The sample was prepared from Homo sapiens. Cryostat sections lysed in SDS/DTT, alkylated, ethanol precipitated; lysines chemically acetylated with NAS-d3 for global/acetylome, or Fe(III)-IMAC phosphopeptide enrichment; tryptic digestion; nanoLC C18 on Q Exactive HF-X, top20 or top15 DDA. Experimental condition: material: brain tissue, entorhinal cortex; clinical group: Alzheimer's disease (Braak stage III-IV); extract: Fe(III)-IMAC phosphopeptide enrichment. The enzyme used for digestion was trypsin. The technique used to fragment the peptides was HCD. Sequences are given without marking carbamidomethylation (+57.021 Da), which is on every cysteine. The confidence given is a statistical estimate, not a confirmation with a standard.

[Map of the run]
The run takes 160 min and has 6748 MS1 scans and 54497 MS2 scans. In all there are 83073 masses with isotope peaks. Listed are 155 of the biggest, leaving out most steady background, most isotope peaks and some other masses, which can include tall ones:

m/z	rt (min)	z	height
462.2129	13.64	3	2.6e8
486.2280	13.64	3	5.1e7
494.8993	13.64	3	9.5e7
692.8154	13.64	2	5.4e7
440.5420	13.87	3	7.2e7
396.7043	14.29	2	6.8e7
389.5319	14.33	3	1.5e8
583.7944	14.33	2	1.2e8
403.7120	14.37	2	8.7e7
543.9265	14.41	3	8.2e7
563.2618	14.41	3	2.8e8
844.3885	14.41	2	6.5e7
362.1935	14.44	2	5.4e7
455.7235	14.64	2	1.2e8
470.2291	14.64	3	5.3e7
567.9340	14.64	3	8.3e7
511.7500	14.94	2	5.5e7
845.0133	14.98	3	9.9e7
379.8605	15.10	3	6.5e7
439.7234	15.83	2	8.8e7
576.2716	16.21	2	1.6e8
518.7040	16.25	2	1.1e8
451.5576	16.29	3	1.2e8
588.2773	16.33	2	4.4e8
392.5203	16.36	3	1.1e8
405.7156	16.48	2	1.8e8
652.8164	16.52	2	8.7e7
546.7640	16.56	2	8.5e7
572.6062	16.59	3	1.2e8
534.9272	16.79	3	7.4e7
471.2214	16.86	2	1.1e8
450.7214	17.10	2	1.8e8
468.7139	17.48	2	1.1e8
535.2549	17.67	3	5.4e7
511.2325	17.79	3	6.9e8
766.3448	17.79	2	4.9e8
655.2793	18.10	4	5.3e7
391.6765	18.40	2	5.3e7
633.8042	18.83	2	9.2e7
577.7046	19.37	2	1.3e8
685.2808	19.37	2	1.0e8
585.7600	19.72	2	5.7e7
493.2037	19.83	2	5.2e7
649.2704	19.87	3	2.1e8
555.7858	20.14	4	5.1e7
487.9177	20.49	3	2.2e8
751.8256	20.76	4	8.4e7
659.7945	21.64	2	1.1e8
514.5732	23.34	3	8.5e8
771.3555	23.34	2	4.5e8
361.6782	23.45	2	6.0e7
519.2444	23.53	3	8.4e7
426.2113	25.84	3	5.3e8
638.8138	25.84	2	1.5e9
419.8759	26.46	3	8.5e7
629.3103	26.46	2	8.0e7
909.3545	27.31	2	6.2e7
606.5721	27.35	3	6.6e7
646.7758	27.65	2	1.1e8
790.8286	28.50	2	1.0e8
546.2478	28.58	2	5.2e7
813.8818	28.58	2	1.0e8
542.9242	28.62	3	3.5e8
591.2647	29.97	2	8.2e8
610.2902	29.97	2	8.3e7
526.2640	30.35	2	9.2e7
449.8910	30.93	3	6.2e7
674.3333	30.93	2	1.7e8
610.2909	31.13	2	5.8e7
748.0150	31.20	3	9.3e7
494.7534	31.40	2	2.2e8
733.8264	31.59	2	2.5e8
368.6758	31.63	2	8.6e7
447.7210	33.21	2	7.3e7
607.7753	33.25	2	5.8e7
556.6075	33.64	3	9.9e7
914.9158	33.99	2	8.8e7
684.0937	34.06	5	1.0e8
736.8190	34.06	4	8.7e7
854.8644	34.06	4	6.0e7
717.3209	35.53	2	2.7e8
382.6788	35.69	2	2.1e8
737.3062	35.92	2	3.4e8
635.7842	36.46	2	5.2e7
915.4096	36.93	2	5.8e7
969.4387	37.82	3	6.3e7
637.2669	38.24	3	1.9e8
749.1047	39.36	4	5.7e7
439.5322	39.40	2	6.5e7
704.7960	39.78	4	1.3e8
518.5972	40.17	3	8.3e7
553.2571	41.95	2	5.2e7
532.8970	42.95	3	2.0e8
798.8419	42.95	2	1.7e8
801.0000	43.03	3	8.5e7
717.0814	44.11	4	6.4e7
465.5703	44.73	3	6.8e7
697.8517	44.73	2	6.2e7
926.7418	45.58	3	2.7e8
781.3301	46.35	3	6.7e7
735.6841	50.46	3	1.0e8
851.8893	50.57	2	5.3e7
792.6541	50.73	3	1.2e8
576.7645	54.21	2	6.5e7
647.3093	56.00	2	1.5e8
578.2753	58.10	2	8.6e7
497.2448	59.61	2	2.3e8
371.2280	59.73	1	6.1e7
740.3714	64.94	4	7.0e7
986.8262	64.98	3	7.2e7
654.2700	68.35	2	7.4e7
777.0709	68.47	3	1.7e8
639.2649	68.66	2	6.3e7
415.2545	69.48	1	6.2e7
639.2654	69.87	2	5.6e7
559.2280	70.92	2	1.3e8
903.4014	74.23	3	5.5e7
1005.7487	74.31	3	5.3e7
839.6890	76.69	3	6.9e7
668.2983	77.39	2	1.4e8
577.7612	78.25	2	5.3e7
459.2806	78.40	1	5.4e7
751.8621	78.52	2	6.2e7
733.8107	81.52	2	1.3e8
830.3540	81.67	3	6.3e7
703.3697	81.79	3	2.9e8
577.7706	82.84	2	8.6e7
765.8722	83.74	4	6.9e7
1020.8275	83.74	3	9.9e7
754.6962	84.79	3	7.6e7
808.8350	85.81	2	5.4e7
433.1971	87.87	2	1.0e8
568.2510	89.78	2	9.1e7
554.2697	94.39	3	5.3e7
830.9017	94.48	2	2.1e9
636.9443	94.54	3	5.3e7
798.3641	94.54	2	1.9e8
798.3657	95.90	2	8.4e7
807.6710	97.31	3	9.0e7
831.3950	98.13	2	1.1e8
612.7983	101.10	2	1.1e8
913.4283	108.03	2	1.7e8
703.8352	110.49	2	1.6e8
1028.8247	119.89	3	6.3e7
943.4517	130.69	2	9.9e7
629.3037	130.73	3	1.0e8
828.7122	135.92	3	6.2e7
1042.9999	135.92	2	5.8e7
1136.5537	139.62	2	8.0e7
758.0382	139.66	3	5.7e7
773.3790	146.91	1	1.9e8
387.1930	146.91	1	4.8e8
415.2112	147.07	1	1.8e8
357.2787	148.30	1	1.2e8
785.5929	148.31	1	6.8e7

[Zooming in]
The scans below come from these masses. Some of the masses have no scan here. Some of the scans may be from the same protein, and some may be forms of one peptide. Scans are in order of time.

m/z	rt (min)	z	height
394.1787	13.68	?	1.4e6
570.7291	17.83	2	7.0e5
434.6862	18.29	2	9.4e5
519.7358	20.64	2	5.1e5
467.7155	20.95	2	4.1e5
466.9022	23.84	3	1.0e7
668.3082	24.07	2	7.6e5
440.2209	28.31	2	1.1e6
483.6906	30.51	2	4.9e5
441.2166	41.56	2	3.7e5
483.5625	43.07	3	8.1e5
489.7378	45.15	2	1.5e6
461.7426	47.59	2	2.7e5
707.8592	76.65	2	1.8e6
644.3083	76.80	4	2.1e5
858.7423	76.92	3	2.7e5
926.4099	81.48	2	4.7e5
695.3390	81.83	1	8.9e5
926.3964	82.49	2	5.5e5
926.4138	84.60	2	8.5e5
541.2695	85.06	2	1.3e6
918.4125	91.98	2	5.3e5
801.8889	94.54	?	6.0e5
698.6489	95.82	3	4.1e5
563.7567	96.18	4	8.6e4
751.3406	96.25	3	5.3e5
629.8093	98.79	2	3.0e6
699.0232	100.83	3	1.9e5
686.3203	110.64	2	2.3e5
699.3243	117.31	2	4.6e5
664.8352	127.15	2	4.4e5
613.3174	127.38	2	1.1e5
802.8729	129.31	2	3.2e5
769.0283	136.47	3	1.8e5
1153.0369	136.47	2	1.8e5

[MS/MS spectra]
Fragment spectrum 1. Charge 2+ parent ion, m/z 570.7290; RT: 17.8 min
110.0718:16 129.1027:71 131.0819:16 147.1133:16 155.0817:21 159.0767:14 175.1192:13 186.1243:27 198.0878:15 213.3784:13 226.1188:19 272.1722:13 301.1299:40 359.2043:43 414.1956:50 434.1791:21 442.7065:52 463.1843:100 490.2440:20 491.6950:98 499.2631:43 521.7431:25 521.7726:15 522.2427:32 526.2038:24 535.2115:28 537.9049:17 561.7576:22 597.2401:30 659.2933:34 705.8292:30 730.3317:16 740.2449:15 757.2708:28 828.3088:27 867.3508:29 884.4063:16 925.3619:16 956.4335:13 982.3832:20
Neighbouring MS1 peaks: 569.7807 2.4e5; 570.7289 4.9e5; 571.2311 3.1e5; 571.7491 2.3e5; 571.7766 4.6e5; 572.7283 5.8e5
Fragment ions: 131.0819 (a2) | 155.0817 (internal-GP) | 159.0767 (b2) | 175.1192 (y1) | 198.0878 (b3-H2O) | 226.1188 (internal-GPA) | 359.2043 (y3) | 414.1956 (y8-H3PO4++) | 442.7065 (y9-H3PO4++) | 463.1843 (y8++) | 491.6950 (y9++) | 499.2631 (y5-H3PO4) | 521.7431 (precursor-H3PO4++) | 522.2427 (precursor-H3PO4++ M+1) | 526.2038 (y4) | 535.2115 (y10++) | 597.2401 (y5) | 659.2933 (y6-H3PO4) | 730.3317 (y7-H3PO4) | 740.2449 (y6-NH3) | 757.2708 (y6) | 828.3088 (y7) | 884.4063 (y9-H3PO4) | 925.3619 (y8) | 982.3832 (y9)
Rank 1: ASGPACAS(+79.97)PSR
Chance of being right: 0.98
Lower-ranked matches: n/a

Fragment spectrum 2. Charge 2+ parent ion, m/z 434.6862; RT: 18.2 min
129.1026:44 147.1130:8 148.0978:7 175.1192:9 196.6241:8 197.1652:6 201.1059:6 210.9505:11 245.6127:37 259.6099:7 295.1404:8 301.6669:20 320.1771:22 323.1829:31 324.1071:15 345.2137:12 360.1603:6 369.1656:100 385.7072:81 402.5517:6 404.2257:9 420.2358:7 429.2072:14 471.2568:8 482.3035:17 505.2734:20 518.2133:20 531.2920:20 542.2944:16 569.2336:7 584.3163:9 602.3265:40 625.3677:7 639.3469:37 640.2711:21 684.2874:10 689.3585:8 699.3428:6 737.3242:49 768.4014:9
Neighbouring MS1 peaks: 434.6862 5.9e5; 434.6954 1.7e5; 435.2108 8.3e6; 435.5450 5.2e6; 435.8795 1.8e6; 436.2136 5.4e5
Fragment ions: 129.1026 (y1-H2O) | 147.1130 (y1) | 201.1059 (a2) | 320.1771 (y7-H3PO4++) | 345.2137 (y3) | 360.1603 (y7-H2O++) | 369.1656 (y7++) | 471.2568 (y5-H3PO4) | 542.2944 (y6-H3PO4) | 569.2336 (y5) | 639.3469 (y7-H3PO4) | 640.2711 (y6) | 737.3242 (y7)
Rank 1: MPAGS(+79.97)PTK
Chance of being right: 0.98
Lower-ranked matches: n/a

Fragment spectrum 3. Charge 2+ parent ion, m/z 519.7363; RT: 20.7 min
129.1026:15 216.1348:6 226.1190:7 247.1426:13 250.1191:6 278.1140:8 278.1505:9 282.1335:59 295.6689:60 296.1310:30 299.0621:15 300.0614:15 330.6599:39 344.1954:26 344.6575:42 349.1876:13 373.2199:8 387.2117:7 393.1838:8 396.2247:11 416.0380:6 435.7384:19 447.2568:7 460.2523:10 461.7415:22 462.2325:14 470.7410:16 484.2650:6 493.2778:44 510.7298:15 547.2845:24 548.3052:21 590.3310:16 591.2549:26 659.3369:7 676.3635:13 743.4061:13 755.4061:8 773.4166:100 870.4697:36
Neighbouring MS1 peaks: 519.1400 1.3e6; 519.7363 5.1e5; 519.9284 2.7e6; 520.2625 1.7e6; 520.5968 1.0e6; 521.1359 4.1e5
Fragment ions: 373.2199 (y3) | 460.2523 (y4) | 470.7410 (precursor-H3PO4++) | 510.7298 (precursor-H2O++) | 547.2845 (y5) | 743.4061 (y7)
Rank 1: QS(+79.97)PVSSPTR
Chance of being right: 0.90
Lower-ranked matches: n/a

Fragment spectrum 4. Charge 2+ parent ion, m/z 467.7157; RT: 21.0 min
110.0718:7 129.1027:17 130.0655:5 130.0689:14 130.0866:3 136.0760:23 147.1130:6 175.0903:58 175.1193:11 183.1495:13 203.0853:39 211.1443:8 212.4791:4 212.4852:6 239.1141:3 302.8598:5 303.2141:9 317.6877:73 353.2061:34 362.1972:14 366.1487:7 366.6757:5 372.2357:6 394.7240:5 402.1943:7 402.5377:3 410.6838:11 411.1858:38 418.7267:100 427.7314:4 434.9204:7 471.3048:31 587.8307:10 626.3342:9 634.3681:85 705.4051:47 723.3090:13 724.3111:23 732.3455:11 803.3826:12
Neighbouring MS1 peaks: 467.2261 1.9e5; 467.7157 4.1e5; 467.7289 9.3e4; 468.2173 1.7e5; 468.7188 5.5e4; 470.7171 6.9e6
Fragment ions: 136.0760 (Imm-Y) | 175.0903 (a2) | 175.1193 (y1) | 203.0853 (b2) | 303.2141 (y2) | 317.6877 (y5-H3PO4++) | 353.2061 (y6-H3PO4++) | 366.1487 (b3) | 366.6757 (y5++) | 372.2357 (y3-H3PO4) | 402.1943 (y6++) | 418.7267 (precursor-H3PO4++) | 471.3048 (y4-H3PO4) | 634.3681 (y5-H3PO4) | 705.4051 (y6-H3PO4) | 732.3455 (y5) | 803.3826 (y6)
Rank 1: MAYVS(+79.97)KR
Chance of being right: 0.99
Lower-ranked matches: n/a

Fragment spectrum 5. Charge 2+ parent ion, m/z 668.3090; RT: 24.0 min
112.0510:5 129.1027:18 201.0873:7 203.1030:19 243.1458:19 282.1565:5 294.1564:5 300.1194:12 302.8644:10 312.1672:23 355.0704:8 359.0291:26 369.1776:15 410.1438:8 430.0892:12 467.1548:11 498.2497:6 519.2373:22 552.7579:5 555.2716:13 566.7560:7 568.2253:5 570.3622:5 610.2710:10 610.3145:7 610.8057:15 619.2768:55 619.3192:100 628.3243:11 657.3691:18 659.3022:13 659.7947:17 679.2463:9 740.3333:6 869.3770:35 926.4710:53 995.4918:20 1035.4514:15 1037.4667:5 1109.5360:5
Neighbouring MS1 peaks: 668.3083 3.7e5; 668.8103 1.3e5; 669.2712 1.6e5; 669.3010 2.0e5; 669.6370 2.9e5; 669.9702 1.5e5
Fragment ions: 243.1458 (b3) | 610.2710 (y6) | 659.3022 (precursor-H2O++) | 659.7947 (precursor-NH3++)
Rank 1: KGGPDDRGM(+15.99)GSSR
Chance of being right: 0.60
Lower-ranked matches: n/a

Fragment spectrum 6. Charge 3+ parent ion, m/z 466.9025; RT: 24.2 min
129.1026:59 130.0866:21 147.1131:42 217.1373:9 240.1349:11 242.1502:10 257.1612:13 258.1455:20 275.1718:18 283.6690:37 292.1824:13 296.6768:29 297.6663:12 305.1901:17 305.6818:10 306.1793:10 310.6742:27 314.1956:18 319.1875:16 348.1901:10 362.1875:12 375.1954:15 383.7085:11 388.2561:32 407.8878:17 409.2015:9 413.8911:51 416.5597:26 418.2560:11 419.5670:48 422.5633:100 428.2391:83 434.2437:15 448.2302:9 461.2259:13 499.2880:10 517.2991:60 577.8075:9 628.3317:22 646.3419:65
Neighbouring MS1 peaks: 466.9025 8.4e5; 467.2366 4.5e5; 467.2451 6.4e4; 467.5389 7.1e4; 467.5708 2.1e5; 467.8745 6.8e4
Fragment ions: 129.1026 (b2++) | 130.0866 (y1-NH3) | 147.1131 (y1) | 257.1612 (y2-H2O) | 258.1455 (y2-NH3) | 275.1718 (y2) | 388.2561 (y3) | 434.2437 (precursor-H3PO4+++) | 461.2259 (precursor-NH3+++) | 499.2880 (y4-H2O) | 517.2991 (y4) | 577.8075 (b10-H3PO4++) | 628.3317 (y5-H2O) | 646.3419 (y5)
Rank 1: KKDTS(+79.97)LEELQK
Chance of being right: 0.65
Lower-ranked matches: KKDT(+79.97)SLEELQK (prob. 0.30)
The fragments leave the site open.

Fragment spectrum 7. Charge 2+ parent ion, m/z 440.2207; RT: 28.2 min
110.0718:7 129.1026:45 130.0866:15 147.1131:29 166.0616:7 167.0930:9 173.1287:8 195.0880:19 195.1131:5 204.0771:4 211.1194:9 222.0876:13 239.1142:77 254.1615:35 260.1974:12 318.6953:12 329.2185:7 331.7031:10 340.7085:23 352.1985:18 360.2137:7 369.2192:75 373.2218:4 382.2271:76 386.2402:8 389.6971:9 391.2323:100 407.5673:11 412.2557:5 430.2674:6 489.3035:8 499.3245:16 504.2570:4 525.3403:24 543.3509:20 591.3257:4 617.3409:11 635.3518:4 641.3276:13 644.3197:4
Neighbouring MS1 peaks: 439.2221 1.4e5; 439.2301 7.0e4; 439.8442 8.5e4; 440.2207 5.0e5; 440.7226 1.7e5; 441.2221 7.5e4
Fragment ions: 110.0718 (Imm-H) | 129.1026 (y1-H2O) | 130.0866 (y1-NH3) | 147.1131 (y1) | 211.1194 (a2) | 239.1142 (b2) | 260.1974 (y2) | 329.2185 (y3-H3PO4) | 340.7085 (y6-H3PO4++) | 352.1985 (b3) | 389.6971 (y6++) | 391.2323 (precursor-H3PO4++) | 430.2674 (y4-H3PO4) | 543.3509 (y5-H3PO4) | 635.3518 (b6-H3PO4) | 641.3276 (y5)
Rank 1: THLTS(+79.97)LK
Chance of being right: 0.90
Lower-ranked matches: THLT(+79.97)SLK (prob. 0.10)
The fragments leave the site open.

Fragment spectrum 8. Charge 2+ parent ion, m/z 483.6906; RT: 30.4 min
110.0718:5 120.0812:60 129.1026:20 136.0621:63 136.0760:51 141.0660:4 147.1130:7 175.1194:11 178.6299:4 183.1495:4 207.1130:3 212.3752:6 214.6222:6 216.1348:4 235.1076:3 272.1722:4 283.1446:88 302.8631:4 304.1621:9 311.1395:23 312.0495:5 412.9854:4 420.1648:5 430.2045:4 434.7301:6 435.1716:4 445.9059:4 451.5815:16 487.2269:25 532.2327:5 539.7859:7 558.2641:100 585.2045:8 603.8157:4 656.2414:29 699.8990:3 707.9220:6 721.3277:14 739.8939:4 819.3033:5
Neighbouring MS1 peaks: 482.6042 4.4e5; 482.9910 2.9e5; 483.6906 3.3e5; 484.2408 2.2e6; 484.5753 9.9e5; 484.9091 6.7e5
Fragment ions: 120.0812 (Imm-F) | 136.0760 (Imm-Y) | 175.1194 (y1) | 207.1130 (internal-YA-CO) | 235.1076 (internal-YA) | 283.1446 (a2) | 304.1621 (y2) | 311.1395 (b2) | 430.2045 (y4-H3PO4) | 487.2269 (y5-H3PO4) | 558.2641 (y6-H3PO4) | 585.2045 (y5) | 656.2414 (y6) | 721.3277 (y7-H3PO4) | 819.3033 (y7)
Rank 1: FYAGGS(+79.97)ER
Chance of being right: 0.99
Lower-ranked matches: n/a

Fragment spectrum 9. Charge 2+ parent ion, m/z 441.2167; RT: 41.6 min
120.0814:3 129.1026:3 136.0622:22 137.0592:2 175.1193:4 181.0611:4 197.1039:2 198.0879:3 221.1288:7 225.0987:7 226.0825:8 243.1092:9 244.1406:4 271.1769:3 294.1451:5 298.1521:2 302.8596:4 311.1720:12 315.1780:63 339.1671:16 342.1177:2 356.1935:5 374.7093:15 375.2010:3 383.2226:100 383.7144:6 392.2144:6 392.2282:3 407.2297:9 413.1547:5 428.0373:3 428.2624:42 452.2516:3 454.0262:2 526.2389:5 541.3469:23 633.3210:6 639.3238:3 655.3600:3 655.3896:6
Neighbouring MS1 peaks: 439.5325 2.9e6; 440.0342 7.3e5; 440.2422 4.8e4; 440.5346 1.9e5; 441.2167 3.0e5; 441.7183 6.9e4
Fragment ions: 175.1193 (y1) | 225.0987 (b2-H2O) | 226.0825 (b2-NH3) | 243.1092 (b2) | 244.1406 (y2-H3PO4) | 271.1769 (y5-H3PO4++) | 315.1780 (y3-H3PO4) | 339.1671 (b3-NH3) | 342.1177 (y2) | 356.1935 (b3) | 392.2282 (precursor-H3PO4++) | 413.1547 (y3) | 428.2624 (y4-H3PO4) | 452.2516 (b4-NH3) | 526.2389 (y4) | 541.3469 (y5-H3PO4) | 639.3238 (y5) | 655.3896 (y6-H3PO4)
Rank 1: QNLLAS(+79.97)R
Chance of being right: 0.95
Lower-ranked matches: n/a

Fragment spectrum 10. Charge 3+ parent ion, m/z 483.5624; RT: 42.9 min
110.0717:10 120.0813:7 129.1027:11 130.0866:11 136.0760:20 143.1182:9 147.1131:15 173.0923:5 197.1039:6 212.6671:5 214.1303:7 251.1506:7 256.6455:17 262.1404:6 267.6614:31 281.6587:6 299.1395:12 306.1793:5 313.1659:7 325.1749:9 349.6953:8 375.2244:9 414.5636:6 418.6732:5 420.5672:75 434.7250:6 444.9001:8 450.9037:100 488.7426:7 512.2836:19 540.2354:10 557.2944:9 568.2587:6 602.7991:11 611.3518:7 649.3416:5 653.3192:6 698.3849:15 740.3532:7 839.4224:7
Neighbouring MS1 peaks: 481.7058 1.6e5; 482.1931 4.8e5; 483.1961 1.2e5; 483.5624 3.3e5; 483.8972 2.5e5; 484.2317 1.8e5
Fragment ions: 110.0717 (Imm-H) | 129.1027 (y1-H2O) | 130.0866 (y1-NH3) | 147.1131 (y1) | 197.1039 (b2-NH3) | 214.1303 (b2) | 251.1506 (internal-HI) | 256.6455 (y4++) | 262.1404 (y2) | 306.1793 (y5++) | 349.6953 (y6++) | 375.2244 (y3) | 450.9037 (precursor-H3PO4+++) | 488.7426 (b9-H3PO4++) | 512.2836 (y4) | 540.2354 (b5-H3PO4) | 602.7991 (b11-H3PO4++) | 611.3518 (y5) | 653.3192 (b6-H3PO4) | 698.3849 (y6) | 740.3532 (b7-H3PO4) | 839.4224 (b8-H3PO4)
Rank 1: GRPCS(+79.97)LSVHIDK
Chance of being right: 0.99
Lower-ranked matches: n/a

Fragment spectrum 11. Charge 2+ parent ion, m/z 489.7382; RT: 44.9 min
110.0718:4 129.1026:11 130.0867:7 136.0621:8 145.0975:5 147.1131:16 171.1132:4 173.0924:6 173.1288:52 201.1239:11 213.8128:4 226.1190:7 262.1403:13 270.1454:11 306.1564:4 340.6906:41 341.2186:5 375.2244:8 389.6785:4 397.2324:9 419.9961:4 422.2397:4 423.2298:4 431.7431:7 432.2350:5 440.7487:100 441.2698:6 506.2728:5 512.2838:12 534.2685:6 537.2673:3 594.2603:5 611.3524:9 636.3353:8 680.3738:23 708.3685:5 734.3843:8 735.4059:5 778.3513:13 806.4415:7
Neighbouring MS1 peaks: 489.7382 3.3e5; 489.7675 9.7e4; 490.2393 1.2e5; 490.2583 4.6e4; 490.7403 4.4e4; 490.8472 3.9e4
Against scan 10, the neutral mass is about 470.20 Da lighter. Recurring here: scan 10's y1, y2, y3, y4 and y5.
Fragment ions: 110.0718 (Imm-H) | 129.1026 (y1-H2O) | 130.0867 (y1-NH3) | 147.1131 (y1) | 173.1288 (a2) | 201.1239 (b2) | 262.1403 (y2) | 270.1454 (b3-H3PO4) | 340.6906 (y6-H3PO4++) | 375.2244 (y3) | 389.6785 (y6++) | 397.2324 (y7-H3PO4++) | 440.7487 (precursor-H3PO4++) | 506.2728 (b5-H3PO4) | 512.2838 (y4) | 611.3524 (y5) | 680.3738 (y6-H3PO4) | 734.3843 (b7-H3PO4) | 778.3513 (y6)
Rank 1: SLS(+79.97)VHIDK
Chance of being right: 0.99
Lower-ranked matches: n/a

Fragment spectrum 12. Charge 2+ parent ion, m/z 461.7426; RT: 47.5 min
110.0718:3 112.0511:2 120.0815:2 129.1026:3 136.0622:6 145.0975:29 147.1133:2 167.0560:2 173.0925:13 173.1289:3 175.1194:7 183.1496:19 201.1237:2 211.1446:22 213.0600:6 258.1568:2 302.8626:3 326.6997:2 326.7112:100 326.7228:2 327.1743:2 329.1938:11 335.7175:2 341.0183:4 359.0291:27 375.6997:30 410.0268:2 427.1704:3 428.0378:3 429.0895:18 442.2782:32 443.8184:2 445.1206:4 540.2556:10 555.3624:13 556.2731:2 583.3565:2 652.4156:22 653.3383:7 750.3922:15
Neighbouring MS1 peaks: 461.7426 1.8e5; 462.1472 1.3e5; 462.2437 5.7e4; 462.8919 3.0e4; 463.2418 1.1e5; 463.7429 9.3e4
Fragment ions: 145.0975 (a2) | 173.0925 (b2) | 175.1194 (y1) | 183.1496 (internal-PL-CO) | 211.1446 (internal-PL) | 258.1568 (y2-H3PO4) | 326.7112 (y6-H3PO4++) | 327.1743 (y5++) | 329.1938 (y3-H3PO4) | 375.6997 (y6++) | 427.1704 (y3) | 442.2782 (y4-H3PO4) | 540.2556 (y4) | 555.3624 (y5-H3PO4) | 652.4156 (y6-H3PO4) | 653.3383 (y5) | 750.3922 (y6)
Rank 1: TAPLIAT(+79.97)R
Chance of being right: 0.99
Lower-ranked matches: n/a

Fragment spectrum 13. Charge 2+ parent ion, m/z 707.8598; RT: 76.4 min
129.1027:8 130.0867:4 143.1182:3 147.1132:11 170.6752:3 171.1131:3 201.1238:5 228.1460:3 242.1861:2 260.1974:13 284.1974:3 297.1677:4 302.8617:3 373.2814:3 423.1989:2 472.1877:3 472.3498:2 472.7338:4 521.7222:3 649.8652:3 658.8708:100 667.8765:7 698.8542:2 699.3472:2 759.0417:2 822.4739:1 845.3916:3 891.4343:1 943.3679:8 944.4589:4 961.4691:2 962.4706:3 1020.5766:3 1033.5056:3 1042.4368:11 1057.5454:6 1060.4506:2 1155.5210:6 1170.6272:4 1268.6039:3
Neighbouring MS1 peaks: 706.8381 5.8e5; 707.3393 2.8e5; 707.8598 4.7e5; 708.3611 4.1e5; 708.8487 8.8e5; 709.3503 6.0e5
Fragment ions: 129.1027 (y1-H2O) | 130.0867 (y1-NH3) | 147.1132 (y1) | 228.1460 (b2) | 242.1861 (y2-H2O) | 260.1974 (y2) | 297.1677 (b3-H3PO4) | 373.2814 (y3) | 423.1989 (b8-H3PO4++) | 472.1877 (b8++) | 472.3498 (y4) | 472.7338 (b9-H3PO4++) | 521.7222 (b9++) | 658.8708 (precursor-H3PO4++) | 698.8542 (precursor-H2O++) | 699.3472 (precursor-NH3++) | 845.3916 (b8-H3PO4) | 943.3679 (b8) | 944.4589 (b9-H3PO4) | 1020.5766 (y9) | 1042.4368 (b9) | 1057.5454 (b10-H3PO4) | 1155.5210 (b10) | 1170.6272 (b11-H3PO4) | 1268.6039 (b11)
Rank 1: RAS(+79.97)GQSFEVILK
Chance of being right: 0.95
Lower-ranked matches: RASGQS(+79.97)FEVILK (prob. 0.05)
The fragments leave the site open.

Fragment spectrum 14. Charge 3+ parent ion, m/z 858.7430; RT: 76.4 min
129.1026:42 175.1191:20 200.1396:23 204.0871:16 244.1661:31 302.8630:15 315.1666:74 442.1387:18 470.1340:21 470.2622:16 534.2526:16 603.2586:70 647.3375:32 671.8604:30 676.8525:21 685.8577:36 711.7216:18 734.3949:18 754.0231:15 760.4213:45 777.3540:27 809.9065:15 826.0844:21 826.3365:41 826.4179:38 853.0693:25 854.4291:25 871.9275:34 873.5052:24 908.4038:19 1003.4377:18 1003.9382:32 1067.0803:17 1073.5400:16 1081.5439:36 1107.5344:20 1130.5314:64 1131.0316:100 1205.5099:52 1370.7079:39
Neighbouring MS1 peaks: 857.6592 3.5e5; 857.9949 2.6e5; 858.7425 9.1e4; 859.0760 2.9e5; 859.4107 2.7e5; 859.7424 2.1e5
Fragment ions: 175.1191 (y1) | 200.1396 (b2) | 315.1666 (b3) | 534.2526 (y4) | 647.3375 (y5) | 734.3949 (b7-H3PO4) | 754.0231 (y19+++) | 760.4213 (y6) | 826.0844 (precursor-H3PO4+++) | 826.4179 (precursor-H3PO4+++ M+1) | 853.0693 (precursor-NH3+++) | 871.9275 (y15++) | 873.5052 (y7) | 1081.5439 (y19-H3PO4++) | 1130.5314 (y19++) | 1131.0316 (y19++ M+1)
Rank 1: AKDPPRS(+79.97)PPDSESEQLLLETER
Chance of being right: 0.80
Lower-ranked matches: AKDPPRSPPDSES(+79.97)EQLLLETER (prob. 0.05)
The fragments leave the site open.

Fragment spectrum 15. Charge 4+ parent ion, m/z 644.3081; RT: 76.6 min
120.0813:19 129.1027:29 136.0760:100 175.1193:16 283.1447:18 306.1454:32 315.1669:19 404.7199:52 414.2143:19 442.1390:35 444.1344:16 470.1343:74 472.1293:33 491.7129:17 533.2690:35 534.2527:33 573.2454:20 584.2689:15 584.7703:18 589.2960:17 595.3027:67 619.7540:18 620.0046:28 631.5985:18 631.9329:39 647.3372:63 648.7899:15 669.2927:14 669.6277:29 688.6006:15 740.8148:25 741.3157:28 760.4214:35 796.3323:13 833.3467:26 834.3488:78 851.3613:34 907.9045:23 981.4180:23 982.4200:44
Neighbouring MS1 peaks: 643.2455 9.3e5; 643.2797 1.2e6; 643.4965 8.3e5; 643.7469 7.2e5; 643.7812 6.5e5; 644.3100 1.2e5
Fragment ions: 175.1193 (y1) | 315.1669 (b3) | 534.2527 (y4) | 647.3372 (y5) | 760.4214 (y6) | 851.3613 (b15++) | 907.9045 (b16++)
Rank 1: AKDPPRS(+79.97)PPDSESEQLLLETER
Chance of being right: 0.65
Lower-ranked matches: AKDPPRSPPDS(+79.97)ESEQLLLETER (prob. 0.15); AKDPPRSPPDSES(+79.97)EQLLLETER (prob. 0.10)
The fragments leave the site open.

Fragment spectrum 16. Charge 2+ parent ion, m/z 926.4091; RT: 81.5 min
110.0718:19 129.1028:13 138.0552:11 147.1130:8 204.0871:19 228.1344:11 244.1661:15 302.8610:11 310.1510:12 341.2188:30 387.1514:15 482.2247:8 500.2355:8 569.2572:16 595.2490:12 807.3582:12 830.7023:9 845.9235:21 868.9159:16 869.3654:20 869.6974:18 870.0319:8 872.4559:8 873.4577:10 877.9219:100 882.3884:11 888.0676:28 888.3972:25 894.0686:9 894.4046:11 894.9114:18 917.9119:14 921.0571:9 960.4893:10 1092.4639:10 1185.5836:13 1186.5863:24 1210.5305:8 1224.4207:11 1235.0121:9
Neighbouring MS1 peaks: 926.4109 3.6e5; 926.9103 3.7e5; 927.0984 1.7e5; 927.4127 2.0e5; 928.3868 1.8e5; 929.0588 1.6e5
Fragment ions: 129.1028 (y1-H2O) | 147.1130 (y1) | 244.1661 (y2) | 341.2188 (y3) | 387.1514 (b4) | 482.2247 (b5-H2O) | 500.2355 (b5) | 569.2572 (b6-H3PO4) | 872.4559 (y8) | 882.3884 (b9-H3PO4) | 894.4046 (precursor-CH4SO++) | 894.9114 (precursor-CH4SO++ M+1) | 1185.5836 (y11)
Rank 1: SPSDLS(+79.97)PESPM(+15.99)LSSPPK
Chance of being right: 0.90
Lower-ranked matches: n/a

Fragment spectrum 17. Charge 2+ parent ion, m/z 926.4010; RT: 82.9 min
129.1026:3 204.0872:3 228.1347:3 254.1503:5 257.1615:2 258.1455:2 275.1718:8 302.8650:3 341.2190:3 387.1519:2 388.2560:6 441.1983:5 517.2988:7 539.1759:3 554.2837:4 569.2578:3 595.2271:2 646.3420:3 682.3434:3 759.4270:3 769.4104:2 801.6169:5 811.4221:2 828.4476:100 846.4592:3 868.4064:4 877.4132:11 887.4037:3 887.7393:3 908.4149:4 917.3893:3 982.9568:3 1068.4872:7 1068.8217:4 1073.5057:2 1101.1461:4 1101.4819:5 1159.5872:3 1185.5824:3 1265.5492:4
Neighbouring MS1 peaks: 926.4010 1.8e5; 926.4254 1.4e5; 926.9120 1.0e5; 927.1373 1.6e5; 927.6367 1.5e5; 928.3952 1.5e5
Fragment ions: 129.1026 (y1-H2O) | 257.1615 (y2-H2O) | 258.1455 (y2-NH3) | 275.1718 (y2) | 388.2560 (y3) | 877.4132 (precursor-H3PO4++) | 887.4037 (y7) | 917.3893 (precursor-H2O++)
Rank 1: YFFGEGYTY(+79.97)GAQLQK
Chance of being right: 0.25
Lower-ranked matches: SPSDLS(+79.97)PESPM(+15.99)LSSPPK (prob. 0.10); SPSDLSPESPM(+15.99)LSS(+79.97)PPK (prob. 0.10); SPSDLSPES(+79.97)PM(+15.99)LSSPPK (prob. 0.05)

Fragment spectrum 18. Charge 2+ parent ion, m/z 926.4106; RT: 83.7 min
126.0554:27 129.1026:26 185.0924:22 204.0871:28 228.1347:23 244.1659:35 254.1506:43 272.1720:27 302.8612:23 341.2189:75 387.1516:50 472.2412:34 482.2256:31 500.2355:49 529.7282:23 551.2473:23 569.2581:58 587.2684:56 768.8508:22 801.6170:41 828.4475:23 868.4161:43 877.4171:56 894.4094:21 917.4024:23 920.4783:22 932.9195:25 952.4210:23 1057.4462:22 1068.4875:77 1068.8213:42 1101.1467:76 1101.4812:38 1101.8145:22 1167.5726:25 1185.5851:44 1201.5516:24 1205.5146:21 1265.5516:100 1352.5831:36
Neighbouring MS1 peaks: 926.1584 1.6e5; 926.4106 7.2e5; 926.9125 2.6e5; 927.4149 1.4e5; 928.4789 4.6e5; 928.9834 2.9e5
Same precursor as scan 16, but 2 min later. A modification may sit on another residue here, which would move the fragments between the two sites. Shared peaks include that scan's b4, b5, y2 and y3.
Fragment ions: 129.1026 (y1-H2O) | 185.0924 (b2) | 244.1659 (y2) | 341.2189 (y3) | 387.1516 (b4) | 472.2412 (a5) | 482.2256 (b5-H2O) | 500.2355 (b5) | 569.2581 (b6-H2O) | 587.2684 (b6) | 877.4171 (precursor-H3PO4++) | 894.4094 (precursor-CH4SO++) | 917.4024 (precursor-H2O++) | 952.4210 (y8) | 1167.5726 (y11-H3PO4) | 1201.5516 (y11-CH4SO) | 1265.5516 (y11) | 1352.5831 (y12)
Rank 1: SPSDLSPESPM(+15.99)LSS(+79.97)PPK
Chance of being right: 0.75
Lower-ranked matches: SPSDLSPESPM(+15.99)LS(+79.97)SPPK (prob. 0.15)
The fragments leave the site open.

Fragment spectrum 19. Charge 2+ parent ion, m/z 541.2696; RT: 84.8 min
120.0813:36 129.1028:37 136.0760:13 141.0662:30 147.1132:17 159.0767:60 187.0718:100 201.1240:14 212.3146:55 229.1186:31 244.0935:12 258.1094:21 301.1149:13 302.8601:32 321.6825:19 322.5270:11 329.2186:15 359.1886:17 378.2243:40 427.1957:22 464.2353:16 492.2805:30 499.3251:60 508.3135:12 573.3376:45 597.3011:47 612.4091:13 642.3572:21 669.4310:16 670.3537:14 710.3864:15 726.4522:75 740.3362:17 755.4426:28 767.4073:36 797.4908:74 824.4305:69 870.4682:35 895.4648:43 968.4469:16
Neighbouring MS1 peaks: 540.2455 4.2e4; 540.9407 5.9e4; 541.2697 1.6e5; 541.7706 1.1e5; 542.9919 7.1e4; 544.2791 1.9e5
Fragment ions: 129.1028 (y1-H2O) | 147.1132 (y1) | 159.0767 (a2) | 187.0718 (b2) | 244.0935 (internal-DAG) | 258.1094 (b3) | 301.1149 (internal-DAGG) | 329.2186 (y3-H3PO4) | 427.1957 (y3) | 492.2805 (precursor-H3PO4++) | 499.3251 (y5-H3PO4) | 597.3011 (y5) | 612.4091 (y6-H3PO4) | 669.4310 (y7-H3PO4) | 710.3864 (y6) | 726.4522 (y8-H3PO4) | 767.4073 (y7) | 797.4908 (y9-H3PO4) | 824.4305 (y8) | 895.4648 (y9)
Rank 1: ADAGGLGIS(+79.97)IK
Chance of being right: 0.99
Lower-ranked matches: n/a

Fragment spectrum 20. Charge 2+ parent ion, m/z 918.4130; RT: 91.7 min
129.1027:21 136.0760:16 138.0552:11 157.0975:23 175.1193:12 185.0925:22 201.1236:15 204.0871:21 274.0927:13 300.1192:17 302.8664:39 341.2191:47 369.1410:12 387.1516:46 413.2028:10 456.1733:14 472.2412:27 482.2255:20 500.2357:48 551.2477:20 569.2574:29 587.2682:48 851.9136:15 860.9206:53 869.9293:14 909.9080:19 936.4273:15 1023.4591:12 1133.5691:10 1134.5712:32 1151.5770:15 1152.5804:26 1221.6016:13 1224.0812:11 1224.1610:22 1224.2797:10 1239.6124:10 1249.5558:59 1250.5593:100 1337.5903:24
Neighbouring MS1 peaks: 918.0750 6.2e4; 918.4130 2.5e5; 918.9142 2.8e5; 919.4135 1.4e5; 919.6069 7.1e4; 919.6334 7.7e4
Compared with scan 16, this peptide measures about 15.99 Da lighter. The peaks in common include scan 16's b4, b5 and y3.
Fragment ions: 129.1027 (y1-H2O) | 157.0975 (a2) | 185.0925 (b2) | 201.1236 (internal-LS) | 300.1192 (internal-PSD) | 341.2191 (y3) | 369.1410 (b4-H2O) | 387.1516 (b4) | 413.2028 (internal-PSDL) | 472.2412 (a5) | 482.2255 (b5-H2O) | 500.2357 (b5) | 569.2574 (b6-H2O) | 587.2682 (b6) | 936.4273 (y8) | 1023.4591 (y9) | 1151.5770 (y11-H3PO4) | 1249.5558 (y11)
Rank 1: SPSDLSPESPMLSS(+79.97)PPK
Chance of being right: 0.70
Lower-ranked matches: SPSDLSPESPMLS(+79.97)SPPK (prob. 0.15)
The fragments leave the site open.

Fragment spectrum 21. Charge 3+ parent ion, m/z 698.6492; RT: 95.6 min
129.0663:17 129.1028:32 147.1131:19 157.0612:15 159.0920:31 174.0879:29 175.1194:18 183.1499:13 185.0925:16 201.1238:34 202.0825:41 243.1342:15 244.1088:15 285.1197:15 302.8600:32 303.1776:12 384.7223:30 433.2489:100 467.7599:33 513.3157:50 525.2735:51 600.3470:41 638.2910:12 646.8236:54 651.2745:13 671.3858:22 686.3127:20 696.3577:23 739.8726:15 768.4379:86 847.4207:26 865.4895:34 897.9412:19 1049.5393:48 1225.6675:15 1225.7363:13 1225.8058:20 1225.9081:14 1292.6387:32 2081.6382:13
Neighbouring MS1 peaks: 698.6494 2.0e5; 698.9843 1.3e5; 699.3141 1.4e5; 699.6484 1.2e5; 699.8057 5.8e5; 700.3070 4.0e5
Fragment ions: 159.0920 (Imm-W) | 174.0879 (a2) | 175.1194 (y1) | 185.0925 (internal-SP) | 202.0825 (b2) | 244.1088 (internal-GW) | 285.1197 (b3-H2O) | 303.1776 (y2) | 384.7223 (y7++) | 433.2489 (y8++) | 467.7599 (y9-H3PO4++) | 513.3157 (y4) | 525.2735 (y10-H3PO4++) | 600.3470 (y5) | 646.8236 (y12-H3PO4++) | 671.3858 (y6) | 686.3127 (b8-H2O) | 696.3577 (y13-H3PO4++) | 739.8726 (y14-H3PO4++) | 768.4379 (y7) | 847.4207 (y17-H3PO4++) | 865.4895 (y8) | 897.9412 (y18-H3PO4++) | 1049.5393 (y10-H3PO4) | 1292.6387 (y12-H3PO4)
Rank 1: NSTGGTSVGWDS(+79.97)PPASPLQR
Chance of being right: 0.99
Lower-ranked matches: n/a

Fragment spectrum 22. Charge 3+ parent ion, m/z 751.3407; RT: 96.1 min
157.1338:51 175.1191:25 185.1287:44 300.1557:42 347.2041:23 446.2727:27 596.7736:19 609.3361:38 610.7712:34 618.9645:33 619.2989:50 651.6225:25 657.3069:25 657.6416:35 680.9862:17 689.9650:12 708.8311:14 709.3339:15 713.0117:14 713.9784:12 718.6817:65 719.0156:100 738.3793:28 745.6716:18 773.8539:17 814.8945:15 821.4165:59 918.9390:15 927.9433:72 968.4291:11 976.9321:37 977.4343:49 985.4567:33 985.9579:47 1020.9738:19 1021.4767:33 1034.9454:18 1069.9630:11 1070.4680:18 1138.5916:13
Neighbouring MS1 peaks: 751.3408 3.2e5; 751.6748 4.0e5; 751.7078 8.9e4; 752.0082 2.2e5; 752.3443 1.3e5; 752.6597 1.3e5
Fragment ions: 157.1338 (a2) | 175.1191 (y1) | 185.1287 (b2) | 300.1557 (b3) | 347.2041 (y3) | 446.2727 (y4) | 609.3361 (y5) | 610.7712 (b11++) | 651.6225 (y16+++) | 689.9650 (y17+++) | 708.8311 (b13-H3PO4++) | 709.3339 (b13-H3PO4++ M+1) | 718.6817 (precursor-H3PO4+++) | 719.0156 (precursor-H3PO4+++ M+1) | 738.3793 (y6) | 745.6716 (precursor-NH3+++) | 814.8945 (y14-H3PO4++) | 821.4165 (y7-H3PO4) | 927.9433 (y16-H3PO4++) | 976.9321 (y16++) | 977.4343 (y16++ M+1) | 985.4567 (y17-H3PO4++) | 985.9579 (y17-H3PO4++ M+1) | 1020.9738 (y18-H3PO4++) | 1021.4767 (y18-H3PO4++ M+1) | 1069.9630 (y18++) | 1070.4680 (y18++ M+1) | 1138.5916 (y10-H3PO4)
Rank 1: IADPEHDHTGFLT(+79.97)EYVATR
Chance of being right: 0.99
Lower-ranked matches: n/a

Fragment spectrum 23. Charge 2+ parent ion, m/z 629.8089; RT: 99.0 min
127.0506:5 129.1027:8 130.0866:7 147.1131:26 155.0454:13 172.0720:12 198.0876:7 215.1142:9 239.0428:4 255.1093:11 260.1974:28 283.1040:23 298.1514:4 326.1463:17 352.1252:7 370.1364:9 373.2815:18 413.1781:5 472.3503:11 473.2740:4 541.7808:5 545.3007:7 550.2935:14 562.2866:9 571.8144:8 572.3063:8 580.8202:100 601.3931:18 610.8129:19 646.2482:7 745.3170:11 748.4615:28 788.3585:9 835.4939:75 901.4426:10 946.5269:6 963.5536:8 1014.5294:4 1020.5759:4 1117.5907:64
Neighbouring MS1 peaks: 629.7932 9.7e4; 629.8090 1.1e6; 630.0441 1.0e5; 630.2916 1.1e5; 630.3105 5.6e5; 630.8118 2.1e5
Relative to scan 13, the neutral mass is about 156.10 Da lighter. Shared peaks include scan 13's y1, y2, y3, y4 and y9.
Fragment ions: 129.1027 (y1-H2O) | 130.0866 (y1-NH3) | 147.1131 (y1) | 198.0876 (b3-H3PO4) | 239.0428 (b2) | 260.1974 (y2) | 326.1463 (b4-H3PO4) | 373.2815 (y3) | 413.1781 (b5-H3PO4) | 472.3503 (y4) | 473.2740 (y8-H2O++) | 545.3007 (y10-H3PO4++) | 580.8202 (precursor-H3PO4++) | 601.3931 (y5) | 748.4615 (y6) | 788.3585 (b8-H3PO4) | 835.4939 (y7) | 901.4426 (b9-H3PO4) | 946.5269 (y8-NH3) | 963.5536 (y8) | 1014.5294 (b10-H3PO4) | 1020.5759 (y9)
Rank 1: AS(+79.97)GQSFEVILK
Chance of being right: 0.99
Lower-ranked matches: n/a

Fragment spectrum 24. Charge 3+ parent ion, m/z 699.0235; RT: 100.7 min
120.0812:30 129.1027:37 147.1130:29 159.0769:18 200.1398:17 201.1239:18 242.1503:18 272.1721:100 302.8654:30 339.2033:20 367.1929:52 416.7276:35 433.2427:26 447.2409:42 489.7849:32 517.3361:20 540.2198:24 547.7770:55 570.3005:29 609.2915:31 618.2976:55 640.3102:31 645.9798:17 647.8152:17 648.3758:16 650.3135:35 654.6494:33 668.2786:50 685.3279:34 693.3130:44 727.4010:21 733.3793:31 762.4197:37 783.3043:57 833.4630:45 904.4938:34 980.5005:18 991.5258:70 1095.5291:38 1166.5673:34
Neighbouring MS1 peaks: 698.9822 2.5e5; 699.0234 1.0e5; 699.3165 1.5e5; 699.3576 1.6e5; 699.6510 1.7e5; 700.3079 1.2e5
Fragment ions: 129.1027 (y1-H2O) | 147.1130 (y1) | 200.1398 (b2) | 447.2409 (b9-H3PO4++) | 517.3361 (y5) | 648.3758 (y6) | 727.4010 (b7) | 762.4197 (y7) | 833.4630 (y8) | 904.4938 (y9) | 991.5258 (y10)
Rank 1: AKEVAEVS(+79.97)PLSAANMSIAVK
Chance of being right: 0.99
Lower-ranked matches: n/a

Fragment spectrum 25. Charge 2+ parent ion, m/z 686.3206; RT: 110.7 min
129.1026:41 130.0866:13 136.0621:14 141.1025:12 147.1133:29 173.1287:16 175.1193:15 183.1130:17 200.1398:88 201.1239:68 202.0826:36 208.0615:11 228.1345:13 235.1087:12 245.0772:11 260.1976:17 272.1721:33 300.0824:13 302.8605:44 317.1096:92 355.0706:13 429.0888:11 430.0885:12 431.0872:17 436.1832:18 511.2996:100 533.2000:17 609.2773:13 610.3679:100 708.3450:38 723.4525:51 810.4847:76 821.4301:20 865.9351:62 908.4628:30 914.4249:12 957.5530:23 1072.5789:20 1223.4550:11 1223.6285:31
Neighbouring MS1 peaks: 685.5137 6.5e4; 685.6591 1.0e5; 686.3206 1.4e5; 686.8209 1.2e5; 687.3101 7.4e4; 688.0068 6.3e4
Fragment ions: 173.1287 (internal-SI-CO) | 175.1193 (y1) | 183.1130 (internal-SI-H2O) | 201.1239 (internal-SI) | 202.0826 (b2) | 235.1087 (internal-FS) | 272.1721 (y2) | 300.0824 (b3-NH3) | 317.1096 (b3) | 511.2996 (y5-H3PO4) | 533.2000 (b5-H2O) | 609.2773 (y5) | 610.3679 (y6-H3PO4) | 708.3450 (y6) | 723.4525 (y7-H3PO4) | 810.4847 (y8-H3PO4) | 821.4301 (y7) | 908.4628 (y8) | 957.5530 (y9-H3PO4) | 1072.5789 (y10-H3PO4)
Rank 1: SNDFSIVGS(+79.97)LPR
Chance of being right: 0.99
Lower-ranked matches: n/a

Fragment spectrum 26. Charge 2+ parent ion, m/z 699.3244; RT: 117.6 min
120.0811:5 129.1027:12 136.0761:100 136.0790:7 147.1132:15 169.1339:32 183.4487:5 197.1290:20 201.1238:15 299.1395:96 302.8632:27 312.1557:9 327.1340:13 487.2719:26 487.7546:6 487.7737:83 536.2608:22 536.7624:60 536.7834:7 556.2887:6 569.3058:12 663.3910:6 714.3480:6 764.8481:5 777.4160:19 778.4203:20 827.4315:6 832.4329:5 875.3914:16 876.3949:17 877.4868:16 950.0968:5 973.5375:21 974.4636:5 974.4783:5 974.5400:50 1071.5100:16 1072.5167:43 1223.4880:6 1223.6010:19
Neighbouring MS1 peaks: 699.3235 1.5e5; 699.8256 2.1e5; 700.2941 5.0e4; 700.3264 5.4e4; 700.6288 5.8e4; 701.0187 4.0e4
Fragment ions: 129.1027 (y1-H2O) | 136.0761 (Imm-Y) | 147.1132 (y1) | 169.1339 (internal-PV-CO) | 197.1290 (internal-PV) | 299.1395 (a2) | 312.1557 (internal-PVD) | 327.1340 (b2) | 487.2719 (y9-H3PO4++) | 536.2608 (y9++) | 777.4160 (y7-H3PO4) | 875.3914 (y7) | 876.3949 (y7 M+1) | 973.5375 (y9-H3PO4) | 974.4636 (y8) | 1071.5100 (y9)
Rank 1: YYPVDGYS(+79.97)LLK
Chance of being right: 0.90
Lower-ranked matches: n/a

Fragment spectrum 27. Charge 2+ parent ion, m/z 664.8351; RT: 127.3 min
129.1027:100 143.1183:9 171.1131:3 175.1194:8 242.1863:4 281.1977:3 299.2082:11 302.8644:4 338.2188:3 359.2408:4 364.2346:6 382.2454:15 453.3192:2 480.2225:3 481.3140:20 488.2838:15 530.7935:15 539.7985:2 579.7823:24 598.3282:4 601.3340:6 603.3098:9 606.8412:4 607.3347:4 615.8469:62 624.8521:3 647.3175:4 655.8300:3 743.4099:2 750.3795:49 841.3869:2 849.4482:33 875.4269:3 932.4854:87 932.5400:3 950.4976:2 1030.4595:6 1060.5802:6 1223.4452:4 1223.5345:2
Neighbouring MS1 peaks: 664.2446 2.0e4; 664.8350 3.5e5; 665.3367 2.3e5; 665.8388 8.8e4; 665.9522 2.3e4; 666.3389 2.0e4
Fragment ions: 143.1183 (a2) | 171.1131 (b2) | 175.1194 (y1) | 242.1863 (internal-LK) | 281.1977 (b3-H2O) | 299.2082 (b3) | 359.2408 (y3) | 382.2454 (b4-H3PO4) | 480.2225 (b4) | 481.3140 (b5-H3PO4) | 488.2838 (y4) | 530.7935 (y9-H3PO4++) | 579.7823 (y9++) | 603.3098 (y5) | 615.8469 (precursor-H3PO4++) | 655.8300 (precursor-H2O++) | 743.4099 (b7-H3PO4) | 750.3795 (y6) | 841.3869 (b7) | 849.4482 (y7) | 932.4854 (y8-H3PO4) | 1030.4595 (y8) | 1060.5802 (y9-H3PO4)
Rank 1: GLKT(+79.97)VFDEAIR
Chance of being right: 0.99
Lower-ranked matches: n/a

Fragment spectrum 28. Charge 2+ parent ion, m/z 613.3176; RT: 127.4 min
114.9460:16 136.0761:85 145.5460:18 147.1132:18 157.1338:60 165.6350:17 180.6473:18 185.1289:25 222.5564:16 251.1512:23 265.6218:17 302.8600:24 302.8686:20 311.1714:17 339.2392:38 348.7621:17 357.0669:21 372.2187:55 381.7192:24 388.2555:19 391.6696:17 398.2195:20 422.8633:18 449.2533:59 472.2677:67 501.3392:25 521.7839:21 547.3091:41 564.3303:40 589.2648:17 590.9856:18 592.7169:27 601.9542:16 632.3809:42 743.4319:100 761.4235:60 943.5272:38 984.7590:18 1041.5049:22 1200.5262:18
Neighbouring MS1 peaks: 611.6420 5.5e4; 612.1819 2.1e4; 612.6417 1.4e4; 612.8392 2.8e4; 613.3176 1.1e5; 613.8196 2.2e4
Fragment ions: 147.1132 (y1) | 157.1338 (a2) | 185.1289 (b2) | 388.2555 (y3) | 472.2677 (y8-H3PO4++) | 501.3392 (y4) | 564.3303 (precursor-H3PO4++) | 632.3809 (y5) | 761.4235 (y6) | 943.5272 (y8-H3PO4) | 1041.5049 (y8)
Rank 1: ALS(+79.97)LEMIQLK
Chance of being right: 0.99
Lower-ranked matches: n/a

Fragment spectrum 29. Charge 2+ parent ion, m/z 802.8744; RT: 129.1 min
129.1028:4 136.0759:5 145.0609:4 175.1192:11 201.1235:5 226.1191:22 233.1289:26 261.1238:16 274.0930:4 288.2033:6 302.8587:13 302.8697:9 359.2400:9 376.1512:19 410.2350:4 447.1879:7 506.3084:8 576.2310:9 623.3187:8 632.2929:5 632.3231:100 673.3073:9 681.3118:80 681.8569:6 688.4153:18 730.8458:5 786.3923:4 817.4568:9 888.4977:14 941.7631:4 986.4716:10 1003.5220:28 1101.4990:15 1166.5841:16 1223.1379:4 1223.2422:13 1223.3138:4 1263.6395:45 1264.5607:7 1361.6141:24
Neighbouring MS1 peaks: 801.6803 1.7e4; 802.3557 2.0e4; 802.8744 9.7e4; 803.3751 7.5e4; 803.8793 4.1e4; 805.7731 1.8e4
Fragment ions: 136.0759 (Imm-Y) | 145.0609 (b2) | 175.1192 (y1) | 226.1191 (b3-H2O) | 233.1289 (internal-PY-CO) | 261.1238 (internal-PY) | 288.2033 (y2) | 359.2400 (y3) | 376.1512 (internal-PYD) | 447.1879 (internal-PYDA) | 506.3084 (y4) | 576.2310 (internal-PYDAE) | 632.3231 (y11-H3PO4++) | 673.3073 (y5) | 681.3118 (y11++) | 681.8569 (y12-H3PO4++) | 688.4153 (y6-H3PO4) | 730.8458 (y12++) | 786.3923 (y6) | 817.4568 (y7-H3PO4) | 888.4977 (y8-H3PO4) | 986.4716 (y8) | 1003.5220 (y9-H3PO4) | 1101.4990 (y9) | 1166.5841 (y10-H3PO4) | 1263.6395 (y11-H3PO4) | 1264.5607 (y10) | 1361.6141 (y11)
Rank 1: GSVPYDAELS(+79.97)FALR
Chance of being right: 0.99
Lower-ranked matches: n/a

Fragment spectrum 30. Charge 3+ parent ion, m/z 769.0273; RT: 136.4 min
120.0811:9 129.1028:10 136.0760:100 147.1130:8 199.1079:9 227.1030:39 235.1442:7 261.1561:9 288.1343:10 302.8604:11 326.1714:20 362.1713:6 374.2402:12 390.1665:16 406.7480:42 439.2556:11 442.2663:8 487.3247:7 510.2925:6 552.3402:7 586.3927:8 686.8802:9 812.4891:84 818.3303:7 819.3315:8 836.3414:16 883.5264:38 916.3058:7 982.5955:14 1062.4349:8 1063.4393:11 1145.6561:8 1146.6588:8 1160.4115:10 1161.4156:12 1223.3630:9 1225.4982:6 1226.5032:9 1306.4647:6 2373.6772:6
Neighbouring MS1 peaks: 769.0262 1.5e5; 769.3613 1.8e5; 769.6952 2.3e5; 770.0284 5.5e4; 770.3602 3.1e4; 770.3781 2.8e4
Fragment ions: 120.0811 (Imm-F) | 129.1028 (y1-H2O) | 136.0760 (Imm-Y) | 147.1130 (y1) | 199.1079 (internal-PE-CO) | 227.1030 (internal-PE) | 261.1561 (y2) | 288.1343 (b2) | 326.1714 (internal-PEV) | 374.2402 (y3) | 390.1665 (internal-PEY) | 406.7480 (y7++) | 439.2556 (internal-PEVI) | 442.2663 (y8++) | 487.3247 (y4) | 552.3402 (internal-PEVIL) | 586.3927 (y5) | 812.4891 (y7) | 836.3414 (b7-H3PO4) | 883.5264 (y8) | 916.3058 (b7-H2O) | 982.5955 (y9) | 1062.4349 (b9-H3PO4) | 1145.6561 (y10) | 1146.6588 (y10 M+1) | 1160.4115 (b9) | 1161.4156 (b9 M+1) | 1225.4982 (b10-H3PO4) | 1226.5032 (b10-H3PO4 M+1)
Rank 1: TWTFCGT(+79.97)PEYVAPEVILNK
Chance of being right: 0.50
Lower-ranked matches: TWT(+79.97)FCGTPEYVAPEVILNK (prob. 0.40)
The fragments leave the site open.

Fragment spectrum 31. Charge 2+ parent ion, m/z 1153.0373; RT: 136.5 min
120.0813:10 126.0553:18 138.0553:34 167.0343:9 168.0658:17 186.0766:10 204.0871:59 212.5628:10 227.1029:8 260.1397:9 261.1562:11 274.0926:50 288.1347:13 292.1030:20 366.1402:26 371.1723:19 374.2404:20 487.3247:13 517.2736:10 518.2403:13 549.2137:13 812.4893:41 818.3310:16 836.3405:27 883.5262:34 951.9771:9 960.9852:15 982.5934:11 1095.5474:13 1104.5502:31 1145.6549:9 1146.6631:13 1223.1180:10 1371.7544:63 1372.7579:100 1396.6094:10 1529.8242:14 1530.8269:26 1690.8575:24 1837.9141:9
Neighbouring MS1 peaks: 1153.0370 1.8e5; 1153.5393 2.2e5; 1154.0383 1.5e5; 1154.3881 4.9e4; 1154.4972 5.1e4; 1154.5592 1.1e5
Fragment ions: 120.0813 (Imm-F) | 260.1397 (a2) | 261.1562 (y2) | 288.1347 (b2) | 371.1723 (b3-H3PO4) | 374.2404 (y3) | 487.3247 (y4) | 518.2403 (b4-H3PO4) | 812.4893 (y7) | 836.3405 (b7-H3PO4) | 883.5262 (y8) | 982.5934 (y9) | 1145.6549 (y10) | 1371.7544 (y12) | 1372.7579 (y12 M+1) | 1529.8242 (y14) | 1530.8269 (y14 M+1)
Rank 1: TWT(+79.97)FCGTPEYVAPEVILNK
Chance of being right: 0.90
Lower-ranked matches: n/a

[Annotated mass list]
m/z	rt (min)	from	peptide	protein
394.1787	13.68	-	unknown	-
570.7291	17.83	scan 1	ASGPACAS(+79.97)PSR	CACNA1A
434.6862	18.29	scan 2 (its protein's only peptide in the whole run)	MPAGS(+79.97)PTK	ZDHHC23 (rests on one peptide)
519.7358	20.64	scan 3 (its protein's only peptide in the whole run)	QS(+79.97)PVSSPTR	PCYT1B (rests on one peptide)
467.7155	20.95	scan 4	MAYVS(+79.97)KR	SNTA1
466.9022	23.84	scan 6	KKDTS(+79.97)LEELQK (site uncertain)	STMN3
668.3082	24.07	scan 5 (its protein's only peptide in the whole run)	KGGPDDRGM(+15.99)GSSR (uncertain)	EIF4H, if the peptide is right (rests on one peptide)
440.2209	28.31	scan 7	THLTS(+79.97)LK (site uncertain)	TSN
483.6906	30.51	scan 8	FYAGGS(+79.97)ER	NSFL1C
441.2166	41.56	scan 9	QNLLAS(+79.97)R	CACNA1A (or a close relative)
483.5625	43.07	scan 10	GRPCS(+79.97)LSVHIDK	SNTA1
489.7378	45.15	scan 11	SLS(+79.97)VHIDK	SNTA1
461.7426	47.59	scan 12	TAPLIAT(+79.97)R	SNTA1
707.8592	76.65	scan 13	RAS(+79.97)GQSFEVILK (site uncertain)	STMN3
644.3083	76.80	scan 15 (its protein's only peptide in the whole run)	AKDPPRS(+79.97)PPDSESEQLLLETER (site uncertain)	PLEKHO1 (rests on one peptide)
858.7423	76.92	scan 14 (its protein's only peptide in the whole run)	AKDPPRS(+79.97)PPDSESEQLLLETER (site uncertain)	PLEKHO1 (rests on one peptide)
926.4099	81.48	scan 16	SPSDLS(+79.97)PESPM(+15.99)LSSPPK	STMN3
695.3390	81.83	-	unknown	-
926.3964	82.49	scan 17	YFFGEGYTY(+79.97)GAQLQK (only a guess)	-
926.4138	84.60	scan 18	SPSDLSPESPM(+15.99)LSS(+79.97)PPK (site uncertain)	STMN3
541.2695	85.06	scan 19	ADAGGLGIS(+79.97)IK	SNTA1
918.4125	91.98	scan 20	SPSDLSPESPMLSS(+79.97)PPK (site uncertain)	STMN3
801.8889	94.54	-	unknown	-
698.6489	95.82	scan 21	NSTGGTSVGWDS(+79.97)PPASPLQR	SNTA1
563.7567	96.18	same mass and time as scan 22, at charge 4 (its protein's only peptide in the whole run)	IADPEHDHTGFLT(+79.97)EYVATR	MAPK3 (rests on one peptide)
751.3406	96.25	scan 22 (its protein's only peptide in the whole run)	IADPEHDHTGFLT(+79.97)EYVATR	MAPK3 (rests on one peptide)
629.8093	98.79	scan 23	AS(+79.97)GQSFEVILK	STMN3
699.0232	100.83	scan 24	AKEVAEVS(+79.97)PLSAANMSIAVK	CACNA1A
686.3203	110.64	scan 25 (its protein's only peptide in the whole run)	SNDFSIVGS(+79.97)LPR	GLRB (rests on one peptide)
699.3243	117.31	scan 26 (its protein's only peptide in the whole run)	YYPVDGYS(+79.97)LLK	ANKS1B (or a close relative) (rests on one peptide)
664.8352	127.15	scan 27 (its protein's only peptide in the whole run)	GLKT(+79.97)VFDEAIR	RAC1 (or a close relative) (rests on one peptide)
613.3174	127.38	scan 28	ALS(+79.97)LEMIQLK	PRKG2
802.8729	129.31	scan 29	GSVPYDAELS(+79.97)FALR	SNTA1
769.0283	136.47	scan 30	TWTFCGT(+79.97)PEYVAPEVILNK (site uncertain)	PRKG2
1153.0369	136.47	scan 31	TWT(+79.97)FCGTPEYVAPEVILNK	PRKG2

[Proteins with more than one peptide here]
- Scans 1, 9 and 24: 3 peptides of Voltage-dependent P/Q-type calcium channel subunit alpha-1A (CACNA1A, O00555). These scans cover residues 742-761, 784-790 and 2457-2467 of its 2506 residues. 1 of the peptides could also come from a close relative.
- Scans 4, 10, 11, 12, 19, 21 and 29: 7 peptides of Alpha-1-syntrophin (SNTA1, Q13424). These scans cover residues 93-103, 178-197, 219-225, 340-347, 356-369 and 418-429 of its 505 residues.
- Scans 6, 13, 16, 18, 20 and 23: 4 peptides of Stathmin-3 (STMN3, Q9NZ72). These scans cover residues 48-87 of its 180 residues.
- Scans 28, 30 and 31: 2 peptides of cGMP-dependent protein kinase 2 (PRKG2, Q13237). These scans cover residues 429-438 and 607-625 of its 762 residues.